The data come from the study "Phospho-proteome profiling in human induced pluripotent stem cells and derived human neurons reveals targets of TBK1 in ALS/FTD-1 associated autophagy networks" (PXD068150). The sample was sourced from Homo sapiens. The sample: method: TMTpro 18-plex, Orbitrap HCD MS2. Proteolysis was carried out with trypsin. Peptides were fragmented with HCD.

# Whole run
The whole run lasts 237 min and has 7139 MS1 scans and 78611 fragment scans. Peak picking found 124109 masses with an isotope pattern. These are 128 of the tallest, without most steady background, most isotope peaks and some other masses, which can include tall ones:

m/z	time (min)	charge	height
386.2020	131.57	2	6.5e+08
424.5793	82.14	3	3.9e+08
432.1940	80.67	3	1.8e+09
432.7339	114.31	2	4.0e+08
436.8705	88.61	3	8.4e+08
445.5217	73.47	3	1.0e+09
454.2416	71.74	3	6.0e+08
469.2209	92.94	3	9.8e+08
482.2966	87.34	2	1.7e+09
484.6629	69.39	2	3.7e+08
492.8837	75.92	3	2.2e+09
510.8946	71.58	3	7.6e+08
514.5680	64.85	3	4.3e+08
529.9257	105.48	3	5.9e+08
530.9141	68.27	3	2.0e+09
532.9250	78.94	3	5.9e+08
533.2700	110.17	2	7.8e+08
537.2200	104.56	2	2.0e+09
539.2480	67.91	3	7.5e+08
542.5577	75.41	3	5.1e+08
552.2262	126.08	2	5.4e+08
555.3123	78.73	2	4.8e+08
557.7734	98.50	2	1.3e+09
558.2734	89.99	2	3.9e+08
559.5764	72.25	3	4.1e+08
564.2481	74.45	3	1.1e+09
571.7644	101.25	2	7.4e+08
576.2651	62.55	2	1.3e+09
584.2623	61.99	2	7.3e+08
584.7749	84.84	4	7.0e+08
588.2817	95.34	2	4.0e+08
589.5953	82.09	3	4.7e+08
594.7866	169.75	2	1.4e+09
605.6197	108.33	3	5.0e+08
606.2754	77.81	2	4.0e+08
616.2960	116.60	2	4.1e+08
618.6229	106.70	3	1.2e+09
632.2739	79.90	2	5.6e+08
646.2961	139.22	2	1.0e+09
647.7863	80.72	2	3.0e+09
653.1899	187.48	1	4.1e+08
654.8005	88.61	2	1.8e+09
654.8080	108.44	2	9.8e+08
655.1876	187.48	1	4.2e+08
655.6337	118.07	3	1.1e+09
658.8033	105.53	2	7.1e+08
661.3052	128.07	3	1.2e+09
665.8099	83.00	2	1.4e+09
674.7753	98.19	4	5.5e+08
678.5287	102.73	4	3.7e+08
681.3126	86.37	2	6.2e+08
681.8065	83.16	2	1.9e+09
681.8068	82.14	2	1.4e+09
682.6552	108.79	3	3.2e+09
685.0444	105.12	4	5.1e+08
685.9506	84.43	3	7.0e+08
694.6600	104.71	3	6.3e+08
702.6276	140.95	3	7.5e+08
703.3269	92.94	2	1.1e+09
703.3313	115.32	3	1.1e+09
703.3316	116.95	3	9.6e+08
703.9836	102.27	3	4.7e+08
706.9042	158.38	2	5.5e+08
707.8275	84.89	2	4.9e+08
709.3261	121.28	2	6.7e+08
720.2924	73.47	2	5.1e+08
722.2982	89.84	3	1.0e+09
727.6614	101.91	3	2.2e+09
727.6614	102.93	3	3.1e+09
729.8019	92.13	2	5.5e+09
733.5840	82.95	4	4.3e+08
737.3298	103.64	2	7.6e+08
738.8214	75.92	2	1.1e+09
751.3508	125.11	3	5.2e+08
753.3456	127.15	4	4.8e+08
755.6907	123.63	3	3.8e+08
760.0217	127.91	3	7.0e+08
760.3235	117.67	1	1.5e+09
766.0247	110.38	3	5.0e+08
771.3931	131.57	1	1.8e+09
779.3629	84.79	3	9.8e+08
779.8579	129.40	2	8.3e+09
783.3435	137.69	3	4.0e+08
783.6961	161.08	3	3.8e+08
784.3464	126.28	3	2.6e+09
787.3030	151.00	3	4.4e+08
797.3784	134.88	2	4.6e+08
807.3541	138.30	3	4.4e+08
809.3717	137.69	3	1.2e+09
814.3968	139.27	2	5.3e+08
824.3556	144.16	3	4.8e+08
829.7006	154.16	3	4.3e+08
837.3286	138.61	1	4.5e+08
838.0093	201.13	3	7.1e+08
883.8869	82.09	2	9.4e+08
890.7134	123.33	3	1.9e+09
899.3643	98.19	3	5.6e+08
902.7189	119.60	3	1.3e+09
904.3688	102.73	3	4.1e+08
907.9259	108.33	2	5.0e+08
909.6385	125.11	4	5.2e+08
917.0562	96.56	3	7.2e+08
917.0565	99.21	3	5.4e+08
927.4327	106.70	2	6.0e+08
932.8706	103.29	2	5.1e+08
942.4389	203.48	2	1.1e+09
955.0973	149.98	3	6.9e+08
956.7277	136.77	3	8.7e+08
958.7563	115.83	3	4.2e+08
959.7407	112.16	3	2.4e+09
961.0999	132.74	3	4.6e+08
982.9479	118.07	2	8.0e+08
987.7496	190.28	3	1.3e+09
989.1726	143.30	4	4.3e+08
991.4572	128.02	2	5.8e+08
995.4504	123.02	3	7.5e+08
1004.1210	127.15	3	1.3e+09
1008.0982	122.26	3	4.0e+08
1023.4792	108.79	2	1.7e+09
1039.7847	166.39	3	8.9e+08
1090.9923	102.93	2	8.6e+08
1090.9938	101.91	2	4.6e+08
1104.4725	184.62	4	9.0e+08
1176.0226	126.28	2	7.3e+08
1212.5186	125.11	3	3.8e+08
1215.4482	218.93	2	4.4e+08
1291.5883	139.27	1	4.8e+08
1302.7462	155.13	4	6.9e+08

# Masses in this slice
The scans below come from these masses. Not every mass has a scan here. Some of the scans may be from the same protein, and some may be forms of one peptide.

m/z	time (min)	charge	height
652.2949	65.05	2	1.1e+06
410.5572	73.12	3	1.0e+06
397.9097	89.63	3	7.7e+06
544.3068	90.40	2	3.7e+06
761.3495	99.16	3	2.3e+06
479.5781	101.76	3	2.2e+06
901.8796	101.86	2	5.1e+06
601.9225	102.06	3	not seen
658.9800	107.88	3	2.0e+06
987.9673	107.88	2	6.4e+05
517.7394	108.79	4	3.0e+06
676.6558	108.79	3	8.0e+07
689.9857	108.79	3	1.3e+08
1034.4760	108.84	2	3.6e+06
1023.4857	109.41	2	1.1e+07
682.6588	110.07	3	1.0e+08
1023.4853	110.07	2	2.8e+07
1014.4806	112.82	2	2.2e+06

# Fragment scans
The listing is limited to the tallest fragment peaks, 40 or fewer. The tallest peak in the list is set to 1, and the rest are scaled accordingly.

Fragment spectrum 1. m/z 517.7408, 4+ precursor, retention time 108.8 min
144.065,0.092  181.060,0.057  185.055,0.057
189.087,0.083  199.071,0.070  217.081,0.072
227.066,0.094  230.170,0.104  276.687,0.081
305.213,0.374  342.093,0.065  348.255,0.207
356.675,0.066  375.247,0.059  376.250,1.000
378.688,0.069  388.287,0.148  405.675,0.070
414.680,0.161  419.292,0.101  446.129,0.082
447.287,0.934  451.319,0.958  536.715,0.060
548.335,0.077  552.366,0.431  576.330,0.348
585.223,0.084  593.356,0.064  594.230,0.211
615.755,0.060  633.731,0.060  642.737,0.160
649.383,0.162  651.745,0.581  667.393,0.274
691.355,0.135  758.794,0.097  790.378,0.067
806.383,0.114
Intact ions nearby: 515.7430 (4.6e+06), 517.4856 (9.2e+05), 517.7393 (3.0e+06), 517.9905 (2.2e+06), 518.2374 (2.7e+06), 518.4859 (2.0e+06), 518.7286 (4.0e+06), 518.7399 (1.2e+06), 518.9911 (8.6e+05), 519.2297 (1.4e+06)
Fragment ions: 451.319 (y1 +K[TMTpro]), 552.366 (y2 +T), 276.687 (y2++), 667.393 (y3 +D), 376.250 (b1 +[TMTpro]-A), 447.287 (b2 +A), 576.330 (b3 +E), 691.355 (b4 +D), 649.383 (y3-H2O), 348.255 (a1), 419.292 (a2), 548.335 (a3), 189.087 (int DT-CO), 199.071 (int DT-H2O), 217.081 (int DT), 305.213 (cleaved tag)
Interpretation: [TMTpro]-AAEDDEDDDVDTK[TMTpro] plus a sodium ion in place of a proton (+21.982 Da), site not determined
Confidence in the match: good
Other contenders: none
Protein: Prothymosin alpha (PTMA, P06454)

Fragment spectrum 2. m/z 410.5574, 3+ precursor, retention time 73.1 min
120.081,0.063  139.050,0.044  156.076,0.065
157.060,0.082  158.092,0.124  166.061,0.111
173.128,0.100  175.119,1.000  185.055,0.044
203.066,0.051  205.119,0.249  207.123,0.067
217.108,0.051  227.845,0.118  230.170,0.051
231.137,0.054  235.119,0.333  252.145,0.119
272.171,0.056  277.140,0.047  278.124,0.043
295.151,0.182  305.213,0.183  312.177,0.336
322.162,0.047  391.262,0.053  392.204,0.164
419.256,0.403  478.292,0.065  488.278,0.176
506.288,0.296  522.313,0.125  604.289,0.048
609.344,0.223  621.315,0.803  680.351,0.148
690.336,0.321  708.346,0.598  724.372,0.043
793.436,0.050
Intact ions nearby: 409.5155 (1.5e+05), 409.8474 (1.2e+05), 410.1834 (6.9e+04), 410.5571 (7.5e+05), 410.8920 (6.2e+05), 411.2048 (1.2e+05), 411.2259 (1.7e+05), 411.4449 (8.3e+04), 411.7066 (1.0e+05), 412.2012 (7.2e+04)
Fragment ions: 175.119 (y1 +R), 312.177 (y2 +H), 205.119 (y3++ +P), 522.313 (y4 +L), 609.344 (y5 +S), 724.372 (y6 +D), 419.256 (b1 +[TMTpro]-N), 506.288 (b2 +S), 621.315 (b3 +D), 708.346 (b4 +S), 158.092 (y1-NH3), 295.151 (y2-NH3), 392.204 (y3-NH3), 488.278 (b2-H2O), 604.289 (b3-NH3), 690.336 (b4-H2O), 391.262 (a1), 478.292 (a2), 680.351 (a4), 185.055 (int SD-H2O), 203.066 (int SD), 207.123 (int PH-CO), 235.119 (int PH), 305.213 (cleaved tag)
Interpretation: [TMTpro]-NSDSLPHR
Confidence in the match: firm
Other contenders: none
Protein: N-alpha-acetyltransferase 15, NatA auxiliary subunit (NAA15, Q9BXJ9)

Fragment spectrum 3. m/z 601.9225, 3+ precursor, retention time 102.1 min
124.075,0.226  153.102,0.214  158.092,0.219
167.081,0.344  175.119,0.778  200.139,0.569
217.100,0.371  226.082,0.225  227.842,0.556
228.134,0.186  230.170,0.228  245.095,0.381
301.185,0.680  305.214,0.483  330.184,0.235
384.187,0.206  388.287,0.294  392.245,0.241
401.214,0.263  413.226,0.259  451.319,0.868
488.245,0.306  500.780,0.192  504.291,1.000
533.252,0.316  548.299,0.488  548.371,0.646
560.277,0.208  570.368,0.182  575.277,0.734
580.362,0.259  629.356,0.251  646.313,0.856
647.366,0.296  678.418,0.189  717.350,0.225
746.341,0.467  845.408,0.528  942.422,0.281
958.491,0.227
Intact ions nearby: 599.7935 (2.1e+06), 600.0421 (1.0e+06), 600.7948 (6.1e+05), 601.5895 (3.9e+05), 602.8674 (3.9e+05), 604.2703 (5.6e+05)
Fragment ions: 175.119 (y1 +R), 401.214 (y3 +PE), 488.245 (y4 +S), 575.277 (y5 +S), 646.313 (y6 +A), 717.350 (y7 +A), 392.245 (b1 +[TMTpro]-S), 158.092 (y1-NH3), 384.187 (y3-NH3), 548.299 (b3-H3PO4), 647.366 (b4-H3PO4), 305.214 (cleaved tag)
Interpretation: [TMTpro]-SSS[Phospho]VS[Phospho]SSAASSPER as its M+1 isotope
Confidence in the match: speculative
Other contenders: [TMTpro]-SSS[Phospho]VSS[Phospho]SAASSPER as its M+1 isotope - speculative; [TMTpro]-SS[Phospho]SVS[Phospho]SSAASSPER as its M+1 isotope - speculative; [TMTpro]-SSS[Phospho]VSSS[Phospho]AASSPER as its M+1 isotope - speculative
Protein: PH-interacting protein (PHIP, Q8WWQ0), if the peptide is right

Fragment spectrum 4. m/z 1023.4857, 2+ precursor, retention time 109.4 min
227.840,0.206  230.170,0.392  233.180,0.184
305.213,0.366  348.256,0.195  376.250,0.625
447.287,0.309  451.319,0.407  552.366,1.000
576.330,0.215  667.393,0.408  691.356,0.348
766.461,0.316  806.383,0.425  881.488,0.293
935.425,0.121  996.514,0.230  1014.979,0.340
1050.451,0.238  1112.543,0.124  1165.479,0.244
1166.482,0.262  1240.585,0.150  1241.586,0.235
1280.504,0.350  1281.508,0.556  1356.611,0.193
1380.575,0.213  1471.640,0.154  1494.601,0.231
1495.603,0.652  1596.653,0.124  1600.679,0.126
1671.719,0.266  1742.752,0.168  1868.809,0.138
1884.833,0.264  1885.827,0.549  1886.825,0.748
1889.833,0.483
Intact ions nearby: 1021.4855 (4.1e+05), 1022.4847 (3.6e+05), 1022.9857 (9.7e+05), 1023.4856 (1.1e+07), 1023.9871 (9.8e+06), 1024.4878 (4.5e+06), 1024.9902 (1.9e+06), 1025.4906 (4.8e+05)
Relative to scan 1, this peptide measures about 21.98 Da lighter. The peaks in common include that scan's b1, b2, b3, b4, y1, y2 and y3.
Fragment ions: 451.319 (y1 +K[TMTpro]), 552.366 (y2 +T), 667.393 (y3 +D), 766.461 (y4 +V), 881.488 (y5 +D), 996.514 (y6 +D), 1240.585 (y8 +ED), 376.250 (b1 +[TMTpro]-A), 447.287 (b2 +A), 576.330 (b3 +E), 691.356 (b4 +D), 806.383 (b5 +D), 935.425 (b6 +E), 1050.451 (b7 +D), 1165.479 (b8 +D), 1280.504 (b9 +D), 1494.601 (b11 +VD), 348.256 (a1), 305.213 (cleaved tag), 1166.482 (b8 iso1)
Interpretation: [TMTpro]-AAEDDEDDDVDTK[TMTpro]
Confidence in the match: firm
Other contenders: none
Protein: Prothymosin alpha (PTMA, P06454)

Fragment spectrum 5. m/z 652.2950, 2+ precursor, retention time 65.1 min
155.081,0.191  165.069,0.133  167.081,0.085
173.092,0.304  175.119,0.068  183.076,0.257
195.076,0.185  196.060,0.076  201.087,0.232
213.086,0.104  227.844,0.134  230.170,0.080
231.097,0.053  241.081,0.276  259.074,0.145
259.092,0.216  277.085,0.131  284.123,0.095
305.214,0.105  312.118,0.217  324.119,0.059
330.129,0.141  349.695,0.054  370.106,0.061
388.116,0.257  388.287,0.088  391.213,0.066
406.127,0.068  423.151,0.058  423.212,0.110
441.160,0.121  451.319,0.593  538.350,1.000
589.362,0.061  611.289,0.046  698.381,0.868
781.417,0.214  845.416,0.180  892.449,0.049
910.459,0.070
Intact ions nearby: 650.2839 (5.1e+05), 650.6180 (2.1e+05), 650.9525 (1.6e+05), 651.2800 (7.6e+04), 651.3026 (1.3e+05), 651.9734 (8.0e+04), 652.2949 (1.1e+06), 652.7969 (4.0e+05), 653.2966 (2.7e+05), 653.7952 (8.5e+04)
Fragment ions: 451.319 (y1 +K[TMTpro]), 538.350 (y2 +S), 698.381 (y3 +C[Carbamidomethyl]), 845.416 (y4 +M[Oxidation]), 423.212 (y4++), 201.087 (b2 +EA), 330.129 (b3 +E), 781.417 (y4-CH4SO), 391.213 (y4-CH4SO++), 910.459 (y5-CH4SO), 183.076 (b2-H2O), 312.118 (b3-H2O), 441.160 (b4-H2O), 173.092 (a2), 231.097 (int EE-CO), 241.081 (int EE-H2O), 259.074 (int EM[Oxidation]-H2O), 259.092 (int EE), 277.085 (int EM[Oxidation]), 388.116 (int EEM[Oxidation]-H2O), 406.127 (int EEM[Oxidation]), 305.214 (cleaved tag)
Interpretation: EAEEM[Oxidation]C[Carbamidomethyl]SK[TMTpro]
Confidence in the match: firm
Other contenders: none
Protein: N-alpha-acetyltransferase 15, NatA auxiliary subunit (NAA15, Q9BXJ9) (or a close relative)

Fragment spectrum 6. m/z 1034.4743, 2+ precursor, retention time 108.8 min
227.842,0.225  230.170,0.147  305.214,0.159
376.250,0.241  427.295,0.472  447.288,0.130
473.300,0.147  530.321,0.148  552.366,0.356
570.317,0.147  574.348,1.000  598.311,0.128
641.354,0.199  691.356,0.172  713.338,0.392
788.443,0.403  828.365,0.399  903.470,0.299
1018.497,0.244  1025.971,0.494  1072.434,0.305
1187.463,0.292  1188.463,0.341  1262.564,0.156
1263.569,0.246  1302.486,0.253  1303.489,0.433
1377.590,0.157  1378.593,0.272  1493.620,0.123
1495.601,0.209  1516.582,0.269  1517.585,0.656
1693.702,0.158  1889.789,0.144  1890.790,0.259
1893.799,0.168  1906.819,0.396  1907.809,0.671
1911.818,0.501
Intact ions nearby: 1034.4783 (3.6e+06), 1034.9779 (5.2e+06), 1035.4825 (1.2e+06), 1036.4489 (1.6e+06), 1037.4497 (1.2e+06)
Same neutral mass as scan 1, at another charge and at about the same time. A modification may sit on another residue here, which would move the fragments between the two sites. Recurring here: that scan's b1, b2, b4 and y2.
Fragment ions: 552.366 (y2 +TK[TMTpro]), 1262.564 (y8), 1377.590 (y9 +D), 376.250 (b1 +[TMTpro]-A), 447.288 (b2 +A), 691.356 (b4 +ED), 1072.434 (b7 +DE[Cation:Na]D), 1187.463 (b8 +D), 1302.486 (b9 +D), 1516.582 (b11 +VD), 305.214 (cleaved tag), 1188.463 (b8 iso1)
Interpretation: [TMTpro]-AAEDDEDDDVDTK[TMTpro] + a sodium ion in place of a proton (+21.982 Da) (site open)
Confidence in the match: good
Other contenders: none
Protein: Prothymosin alpha (PTMA, P06454)

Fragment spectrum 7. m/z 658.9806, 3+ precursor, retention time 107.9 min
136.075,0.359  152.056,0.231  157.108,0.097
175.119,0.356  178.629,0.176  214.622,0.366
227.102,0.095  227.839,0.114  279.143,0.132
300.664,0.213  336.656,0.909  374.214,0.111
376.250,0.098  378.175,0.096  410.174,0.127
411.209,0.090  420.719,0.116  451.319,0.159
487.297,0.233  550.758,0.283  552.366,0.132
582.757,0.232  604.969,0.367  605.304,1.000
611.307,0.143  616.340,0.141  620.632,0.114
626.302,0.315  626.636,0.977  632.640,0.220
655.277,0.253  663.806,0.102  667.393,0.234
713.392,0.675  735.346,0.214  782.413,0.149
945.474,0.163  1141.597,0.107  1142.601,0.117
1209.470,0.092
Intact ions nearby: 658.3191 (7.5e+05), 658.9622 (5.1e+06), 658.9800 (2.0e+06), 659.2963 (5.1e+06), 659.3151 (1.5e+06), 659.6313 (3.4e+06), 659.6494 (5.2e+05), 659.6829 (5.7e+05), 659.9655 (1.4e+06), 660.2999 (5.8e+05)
Against scan 4, the neutral mass is about 71.04 Da lighter. Shared peaks include scan 4's b1, y1, y2 and y3. Moved by the same mass: scan 4's b5 to 735.346 (b4 here), b9 to 1209.470 (b8 here).
Fragment ions: 451.319 (y1 +K[TMTpro]), 552.366 (y2 +T), 667.393 (y3 +D), 376.250 (b1 +[TMTpro]-A), 735.346 (b4 +EDD), 1209.470 (b8)
Interpretation: [TMTpro]-AEDDEDDDVDTK[TMTpro]
Confidence in the match: good
Other contenders: none
Protein: Prothymosin alpha (PTMA, P06454)

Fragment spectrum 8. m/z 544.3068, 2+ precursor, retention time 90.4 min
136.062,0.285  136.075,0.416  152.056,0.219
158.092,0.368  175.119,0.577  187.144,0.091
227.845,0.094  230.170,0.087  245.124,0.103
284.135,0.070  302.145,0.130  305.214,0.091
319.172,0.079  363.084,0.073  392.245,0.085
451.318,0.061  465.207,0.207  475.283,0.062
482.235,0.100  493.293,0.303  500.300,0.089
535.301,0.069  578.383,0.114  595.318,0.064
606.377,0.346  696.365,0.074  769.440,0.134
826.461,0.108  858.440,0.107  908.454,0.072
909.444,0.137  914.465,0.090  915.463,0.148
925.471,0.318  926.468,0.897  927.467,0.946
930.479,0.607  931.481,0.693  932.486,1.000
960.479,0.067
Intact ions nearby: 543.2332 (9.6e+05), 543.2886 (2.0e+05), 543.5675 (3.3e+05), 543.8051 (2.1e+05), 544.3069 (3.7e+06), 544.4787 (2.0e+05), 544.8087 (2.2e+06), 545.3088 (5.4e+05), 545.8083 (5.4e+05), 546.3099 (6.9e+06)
Fragment ions: 175.119 (y1 +R), 319.172 (y3 +GS), 482.235 (y4 +Y), 595.318 (y5 +I), 696.365 (y6 +T), 392.245 (b1 +[TMTpro]-S), 493.293 (b2 +T), 606.377 (b3 +I), 769.440 (b4 +Y), 826.461 (b5 +G), 158.092 (y1-NH3), 245.124 (y2-NH3), 302.145 (y3-NH3), 465.207 (y4-NH3), 475.283 (b2-H2O), 578.383 (a3), 535.301 (precursor-H2O++), 136.075 (imm Y), 305.214 (cleaved tag)
Interpretation: [TMTpro]-STIYGSR
Confidence in the match: firm
Other contenders: none
Protein: Inactive tyrosine-protein kinase transmembrane receptor ROR1 (ROR1, Q01973)

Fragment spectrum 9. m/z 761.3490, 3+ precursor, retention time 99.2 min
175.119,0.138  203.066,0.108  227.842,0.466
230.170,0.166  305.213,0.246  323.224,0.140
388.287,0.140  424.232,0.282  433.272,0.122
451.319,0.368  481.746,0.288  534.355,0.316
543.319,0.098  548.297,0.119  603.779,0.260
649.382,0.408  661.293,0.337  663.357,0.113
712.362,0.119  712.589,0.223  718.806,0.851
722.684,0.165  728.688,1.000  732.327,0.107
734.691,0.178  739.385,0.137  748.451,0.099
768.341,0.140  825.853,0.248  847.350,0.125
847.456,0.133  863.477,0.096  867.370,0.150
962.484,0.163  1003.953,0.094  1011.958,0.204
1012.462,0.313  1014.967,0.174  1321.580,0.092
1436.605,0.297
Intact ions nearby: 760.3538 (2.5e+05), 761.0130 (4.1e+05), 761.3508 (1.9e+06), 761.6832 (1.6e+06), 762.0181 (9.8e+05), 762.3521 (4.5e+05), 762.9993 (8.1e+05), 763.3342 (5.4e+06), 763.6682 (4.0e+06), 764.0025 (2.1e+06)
Fragment ions: 451.319 (y1 +K[TMTpro]), 847.456 (b5), 424.232 (b5++), 962.484 (b6 +D), 481.746 (b6++), 603.779 (b8++ +ED), 1321.580 (b9 +D), 661.293 (b9++), 1436.605 (b10 +D), 718.806 (b10++), 768.341 (b11++ +V), 825.853 (b12++ +D), 534.355 (y2-H3PO4), 649.382 (y3-H3PO4), 748.451 (y4-H3PO4), 863.477 (y5-H3PO4), 867.370 (b13-H3PO4++), 728.688 (precursor-H3PO4+++), 305.213 (cleaved tag)
Interpretation: [TMTpro]-RAAEDDEDDDVDT[Phospho]K[TMTpro]
Confidence in the match: firm
Other contenders: none
Protein: Prothymosin alpha (PTMA, P06454)

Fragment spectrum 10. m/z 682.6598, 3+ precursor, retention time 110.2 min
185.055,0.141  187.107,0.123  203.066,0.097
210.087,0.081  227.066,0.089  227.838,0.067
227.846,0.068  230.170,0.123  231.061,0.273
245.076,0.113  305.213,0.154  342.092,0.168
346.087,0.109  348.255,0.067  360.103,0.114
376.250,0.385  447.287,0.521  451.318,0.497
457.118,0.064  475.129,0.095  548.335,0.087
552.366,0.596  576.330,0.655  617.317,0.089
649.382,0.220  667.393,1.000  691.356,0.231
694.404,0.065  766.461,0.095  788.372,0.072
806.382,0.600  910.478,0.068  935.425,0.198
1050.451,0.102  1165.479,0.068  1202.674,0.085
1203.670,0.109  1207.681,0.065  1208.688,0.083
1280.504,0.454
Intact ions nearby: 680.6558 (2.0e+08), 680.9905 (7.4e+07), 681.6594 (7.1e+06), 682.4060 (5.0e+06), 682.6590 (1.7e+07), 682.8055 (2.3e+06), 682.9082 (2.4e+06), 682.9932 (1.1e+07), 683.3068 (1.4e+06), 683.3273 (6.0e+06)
The same neutral mass as scan 4, at another charge. Shared peaks include that scan's b6, b7, b8, b9, y1, y2, y3 and y4.
Fragment ions: 451.318 (y1 +K[TMTpro]), 552.366 (y2 +T), 667.393 (y3 +D), 766.461 (y4 +V), 376.250 (b1 +[TMTpro]-A), 447.287 (b2 +A), 576.330 (b3 +E), 691.356 (b4 +D), 806.382 (b5 +D), 935.425 (b6 +E), 1050.451 (b7 +D), 1165.479 (b8 +D), 1280.504 (b9 +D), 649.382 (y3-H2O), 788.372 (b5-H2O), 348.255 (a1), 548.335 (a3), 203.066 (int DD-CO), 227.066 (int ED-H2O), 231.061 (int DD), 245.076 (int ED), 342.092 (int EDD-H2O), 346.087 (int DDD), 360.103 (int EDD), 475.129 (int DDED), 305.213 (cleaved tag)
Interpretation: [TMTpro]-AAEDDEDDDVDTK[TMTpro]
Confidence in the match: firm
Other contenders: none
Protein: Prothymosin alpha (PTMA, P06454)

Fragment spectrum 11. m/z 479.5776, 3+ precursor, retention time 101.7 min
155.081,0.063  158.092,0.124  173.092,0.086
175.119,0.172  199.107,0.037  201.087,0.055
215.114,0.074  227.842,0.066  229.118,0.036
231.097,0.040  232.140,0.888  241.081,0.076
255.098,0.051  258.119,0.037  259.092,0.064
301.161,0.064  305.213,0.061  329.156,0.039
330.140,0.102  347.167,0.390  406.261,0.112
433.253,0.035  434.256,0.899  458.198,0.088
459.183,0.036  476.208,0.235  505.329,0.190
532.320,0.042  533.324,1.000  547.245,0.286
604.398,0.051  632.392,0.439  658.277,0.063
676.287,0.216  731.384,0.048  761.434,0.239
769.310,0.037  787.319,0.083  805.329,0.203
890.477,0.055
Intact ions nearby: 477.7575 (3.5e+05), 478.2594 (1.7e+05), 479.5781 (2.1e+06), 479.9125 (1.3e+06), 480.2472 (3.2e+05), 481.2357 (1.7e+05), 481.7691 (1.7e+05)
Fragment ions: 175.119 (y1 +R), 232.140 (y2 +G), 347.167 (y3 +N[Deamidated]), 476.208 (y4 +E), 547.245 (y5 +A), 676.287 (y6 +E), 805.329 (y7 +E), 434.256 (b1 +[TMTpro]-E), 533.324 (b2 +V), 632.392 (b3 +V), 761.434 (b4 +E), 890.477 (b5 +E), 158.092 (y1-NH3), 215.114 (y2-NH3), 329.156 (y3-H2O), 330.140 (y3-NH3), 458.198 (y4-H2O), 459.183 (y4-NH3), 658.277 (y6-H2O), 787.319 (y7-H2O), 406.261 (a1), 505.329 (a2), 604.398 (a3), 173.092 (int EA-CO), 201.087 (int EA), 229.118 (int VE), 231.097 (int EE-CO), 241.081 (int EE-H2O), 259.092 (int EE), 305.213 (cleaved tag)
Interpretation: [TMTpro]-EVVEEAEN[Deamidated]GR
Confidence in the match: firm
Other contenders: none
Protein: Prothymosin alpha (PTMA, P06454)

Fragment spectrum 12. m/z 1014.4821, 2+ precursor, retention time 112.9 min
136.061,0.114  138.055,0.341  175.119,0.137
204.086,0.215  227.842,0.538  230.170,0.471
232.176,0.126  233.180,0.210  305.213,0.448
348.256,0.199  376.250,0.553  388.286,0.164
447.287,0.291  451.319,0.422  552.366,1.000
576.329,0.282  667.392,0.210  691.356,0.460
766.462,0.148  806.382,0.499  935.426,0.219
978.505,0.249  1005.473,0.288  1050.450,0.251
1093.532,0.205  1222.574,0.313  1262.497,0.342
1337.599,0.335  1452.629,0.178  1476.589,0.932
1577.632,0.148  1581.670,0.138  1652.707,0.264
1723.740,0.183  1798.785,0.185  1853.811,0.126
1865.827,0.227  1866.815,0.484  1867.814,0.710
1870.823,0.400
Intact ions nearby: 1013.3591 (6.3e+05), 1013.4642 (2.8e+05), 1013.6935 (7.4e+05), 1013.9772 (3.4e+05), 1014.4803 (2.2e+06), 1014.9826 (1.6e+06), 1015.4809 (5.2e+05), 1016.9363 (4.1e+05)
Fragment ions: 451.319 (y1 +K[TMTpro]), 552.366 (y2 +T), 667.392 (y3 +D), 766.462 (y4 +V), 978.505 (y6 +D[Dehydrated]D), 1093.532 (y7 +D), 1222.574 (y8 +E), 1337.599 (y9 +D), 1452.629 (y10 +D), 1581.670 (y11 +E), 1652.707 (y12 +A), 376.250 (b1 +[TMTpro]-A), 447.287 (b2 +A), 576.329 (b3 +E), 691.356 (b4 +D), 806.382 (b5 +D), 935.426 (b6 +E), 1050.450 (b7 +D), 1262.497 (b9 +D[Dehydrated]D), 1476.589 (b11 +VD), 1577.632 (b12 +T), 348.256 (a1), 1005.473 (precursor-H2O++), 305.213 (cleaved tag)
Interpretation: [TMTpro]-AAEDDEDD[Dehydrated]DVDTK[TMTpro]
Confidence in the match: tentative
Other contenders: [TMTpro]-AAEDDEDDD[Dehydrated]VDTK[TMTpro] - tentative
Protein: Prothymosin alpha (PTMA, P06454)

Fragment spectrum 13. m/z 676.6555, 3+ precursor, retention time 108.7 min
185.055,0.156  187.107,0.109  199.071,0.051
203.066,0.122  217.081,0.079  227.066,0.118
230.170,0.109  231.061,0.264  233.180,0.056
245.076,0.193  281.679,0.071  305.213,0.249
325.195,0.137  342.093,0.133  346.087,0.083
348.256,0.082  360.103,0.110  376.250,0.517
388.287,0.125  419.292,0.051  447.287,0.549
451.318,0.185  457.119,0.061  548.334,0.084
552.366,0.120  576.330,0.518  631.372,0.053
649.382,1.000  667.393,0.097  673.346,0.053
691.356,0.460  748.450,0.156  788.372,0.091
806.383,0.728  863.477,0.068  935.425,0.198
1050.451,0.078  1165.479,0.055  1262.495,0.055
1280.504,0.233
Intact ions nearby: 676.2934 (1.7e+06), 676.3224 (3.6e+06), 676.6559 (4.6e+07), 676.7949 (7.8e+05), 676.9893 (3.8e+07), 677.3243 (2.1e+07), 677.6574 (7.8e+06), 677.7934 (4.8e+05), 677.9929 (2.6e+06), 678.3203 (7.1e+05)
Fragment ions: -
Interpretation: no reliable match

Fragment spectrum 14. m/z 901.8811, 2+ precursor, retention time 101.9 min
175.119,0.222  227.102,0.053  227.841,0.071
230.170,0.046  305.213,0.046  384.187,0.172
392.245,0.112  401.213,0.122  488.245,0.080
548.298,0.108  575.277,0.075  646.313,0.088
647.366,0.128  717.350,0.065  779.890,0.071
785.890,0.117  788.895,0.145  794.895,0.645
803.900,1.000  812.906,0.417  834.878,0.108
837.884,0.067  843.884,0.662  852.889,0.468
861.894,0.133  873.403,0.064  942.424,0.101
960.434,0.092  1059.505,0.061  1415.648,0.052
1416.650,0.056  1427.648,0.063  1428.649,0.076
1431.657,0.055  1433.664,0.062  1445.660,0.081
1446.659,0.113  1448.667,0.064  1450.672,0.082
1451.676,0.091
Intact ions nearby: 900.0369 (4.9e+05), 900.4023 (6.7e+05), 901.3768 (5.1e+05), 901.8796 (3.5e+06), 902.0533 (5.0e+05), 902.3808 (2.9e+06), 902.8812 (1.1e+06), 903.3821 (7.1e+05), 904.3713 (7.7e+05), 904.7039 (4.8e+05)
Fragment ions: 175.119 (y1 +R), 401.213 (y3 +PE), 488.245 (y4 +S), 575.277 (y5 +S), 646.313 (y6 +A), 717.350 (y7 +A), 392.245 (b1 +[TMTpro]-S), 384.187 (y3-NH3), 873.403 (y9-H3PO4), 960.434 (y10-H3PO4), 1059.505 (y11-H3PO4), 548.298 (b3-H3PO4), 647.366 (b4-H3PO4), 852.889 (precursor-H3PO4++), 305.213 (cleaved tag)
Interpretation: [TMTpro]-SSS[Phospho]VSSS[Phospho]AASSPER
Confidence in the match: speculative
Other contenders: [TMTpro]-SSS[Phospho]VSS[Phospho]SAASSPER - speculative; [TMTpro]-SS[Phospho]SVSSS[Phospho]AASSPER - speculative; [TMTpro]-SS[Phospho]SVSS[Phospho]SAASSPER - speculative
Protein: PH-interacting protein (PHIP, Q8WWQ0)

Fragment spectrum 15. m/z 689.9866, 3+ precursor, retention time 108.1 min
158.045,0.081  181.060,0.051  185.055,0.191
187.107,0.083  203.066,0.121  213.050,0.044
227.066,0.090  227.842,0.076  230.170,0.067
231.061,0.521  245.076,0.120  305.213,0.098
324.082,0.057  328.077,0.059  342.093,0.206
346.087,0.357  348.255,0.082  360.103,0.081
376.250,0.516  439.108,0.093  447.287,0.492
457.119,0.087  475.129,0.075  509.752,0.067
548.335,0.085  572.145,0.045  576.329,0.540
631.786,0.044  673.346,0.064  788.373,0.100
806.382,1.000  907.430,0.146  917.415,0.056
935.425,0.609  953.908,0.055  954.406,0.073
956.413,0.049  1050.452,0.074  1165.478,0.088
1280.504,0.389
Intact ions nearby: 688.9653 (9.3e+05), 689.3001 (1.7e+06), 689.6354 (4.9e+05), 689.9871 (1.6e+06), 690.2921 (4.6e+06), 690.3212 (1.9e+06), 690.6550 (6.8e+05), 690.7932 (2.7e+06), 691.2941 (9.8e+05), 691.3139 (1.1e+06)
The same neutral mass as scan 1, in a different charge state. A modification may sit on another residue here, which would move the fragments between the two sites. Shared peaks include that scan's b1, b2 and b3.
Fragment ions: 509.752 (y6++), 631.786 (y8++ +ED), 376.250 (b1 +[TMTpro]-A), 447.287 (b2 +A), 576.329 (b3 +E), 806.382 (b5 +DD), 935.425 (b6 +E), 1050.452 (b7 +D), 1165.478 (b8 +D), 673.346 (b4-H2O), 788.373 (b5-H2O), 917.415 (b6-H2O), 348.255 (a1), 548.335 (a3), 907.430 (a6), 203.066 (int DD-CO), 227.066 (int ED-H2O), 231.061 (int DD), 245.076 (int ED), 342.093 (int EDD-H2O), 360.103 (int EDD), 475.129 (int DDED), 305.213 (cleaved tag)
Interpretation: [TMTpro]-AAEDDEDDDVDTK[TMTpro], carrying a sodium ion in place of a proton (+21.982 Da) at an undetermined site
Confidence in the match: good
Other contenders: none
Protein: Prothymosin alpha (PTMA, P06454)

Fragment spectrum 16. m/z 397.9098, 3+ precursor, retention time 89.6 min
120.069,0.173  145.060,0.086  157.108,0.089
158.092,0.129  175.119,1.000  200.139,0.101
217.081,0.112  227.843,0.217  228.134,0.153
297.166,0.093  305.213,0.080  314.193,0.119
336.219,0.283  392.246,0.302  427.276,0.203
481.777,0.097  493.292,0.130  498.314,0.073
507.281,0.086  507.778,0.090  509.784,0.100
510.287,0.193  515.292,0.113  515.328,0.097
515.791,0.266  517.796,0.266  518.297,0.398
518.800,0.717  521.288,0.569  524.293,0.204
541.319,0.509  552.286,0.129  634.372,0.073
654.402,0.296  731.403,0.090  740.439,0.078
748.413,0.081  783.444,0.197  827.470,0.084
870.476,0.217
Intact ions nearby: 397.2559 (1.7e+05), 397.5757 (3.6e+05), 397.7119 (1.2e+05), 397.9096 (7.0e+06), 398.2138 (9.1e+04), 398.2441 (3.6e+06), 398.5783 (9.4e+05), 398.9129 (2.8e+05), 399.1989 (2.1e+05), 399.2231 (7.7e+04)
Fragment ions: 175.119 (y1 +R), 336.219 (y5++), 392.246 (b1 +[TMTpro]-S), 521.288 (b2 +E), 634.372 (b3 +L), 748.413 (b4 +N), 157.108 (y1-H2O), 158.092 (y1-NH3), 314.193 (y2-NH3), 427.276 (y3-NH3), 541.319 (y4-NH3), 654.402 (y5-NH3), 783.444 (y6-NH3), 493.292 (a2), 200.139 (int LN-CO), 228.134 (int LN), 305.213 (cleaved tag)
Interpretation: [TMTpro]-SELNLRR
Confidence in the match: firm
Other contenders: none
Protein: Glucose-6-phosphate isomerase (GPI, P06744)

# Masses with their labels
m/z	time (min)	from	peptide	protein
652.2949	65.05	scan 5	EAEEM[Oxidation]C[Carbamidomethyl]SK[TMTpro]	NAA15 (or a close relative)
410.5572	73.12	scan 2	[TMTpro]-NSDSLPHR	NAA15
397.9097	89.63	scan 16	[TMTpro]-SELNLRR	GPI
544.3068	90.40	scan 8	[TMTpro]-STIYGSR	ROR1
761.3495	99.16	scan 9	[TMTpro]-RAAEDDEDDDVDT[Phospho]K[TMTpro]	PTMA
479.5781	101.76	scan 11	[TMTpro]-EVVEEAEN[Deamidated]GR	PTMA
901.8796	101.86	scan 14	[TMTpro]-SSS[Phospho]VSSS[Phospho]AASSPER (site uncertain)	PHIP
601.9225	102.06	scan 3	[TMTpro]-SSS[Phospho]VS[Phospho]SSAASSPER as its M+1 isotope (only a guess)	PHIP, if the peptide is right
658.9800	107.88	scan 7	[TMTpro]-AEDDEDDDVDTK[TMTpro]	PTMA
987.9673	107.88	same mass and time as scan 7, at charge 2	[TMTpro]-AEDDEDDDVDTK[TMTpro]	PTMA
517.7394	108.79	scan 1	[TMTpro]-AAEDDEDDDVDTK[TMTpro] and a sodium ion in place of a proton (+21.982 Da), position not fixed by the fragments	PTMA
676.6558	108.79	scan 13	not assigned	-
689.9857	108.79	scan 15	[TMTpro]-AAEDDEDDDVDTK[TMTpro] with a sodium ion in place of a proton (+21.982 Da); the site is not settled	PTMA
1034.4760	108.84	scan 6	[TMTpro]-AAEDDEDDDVDTK[TMTpro] plus a sodium ion in place of a proton (+21.982 Da), site not determined	PTMA
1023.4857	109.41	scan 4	[TMTpro]-AAEDDEDDDVDTK[TMTpro]	PTMA
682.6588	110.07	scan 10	[TMTpro]-AAEDDEDDDVDTK[TMTpro]	PTMA
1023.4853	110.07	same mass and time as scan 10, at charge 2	[TMTpro]-AAEDDEDDDVDTK[TMTpro]	PTMA
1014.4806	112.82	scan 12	[TMTpro]-AAEDDEDD[Dehydrated]DVDTK[TMTpro] (site uncertain)	PTMA

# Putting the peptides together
- Scans 1, 4, 6, 7, 9, 10, 11, 12 and 15: 4 peptides of Prothymosin alpha (PTMA, P06454). These scans cover residues 22-31 and 90-103 of its 111 residues.
- Scans 2 and 5: 2 peptides of N-alpha-acetyltransferase 15, NatA auxiliary subunit (NAA15, Q9BXJ9). These scans cover residues 460-467 and 758-765 of its 866 residues. 1 of the peptides could also come from a close relative.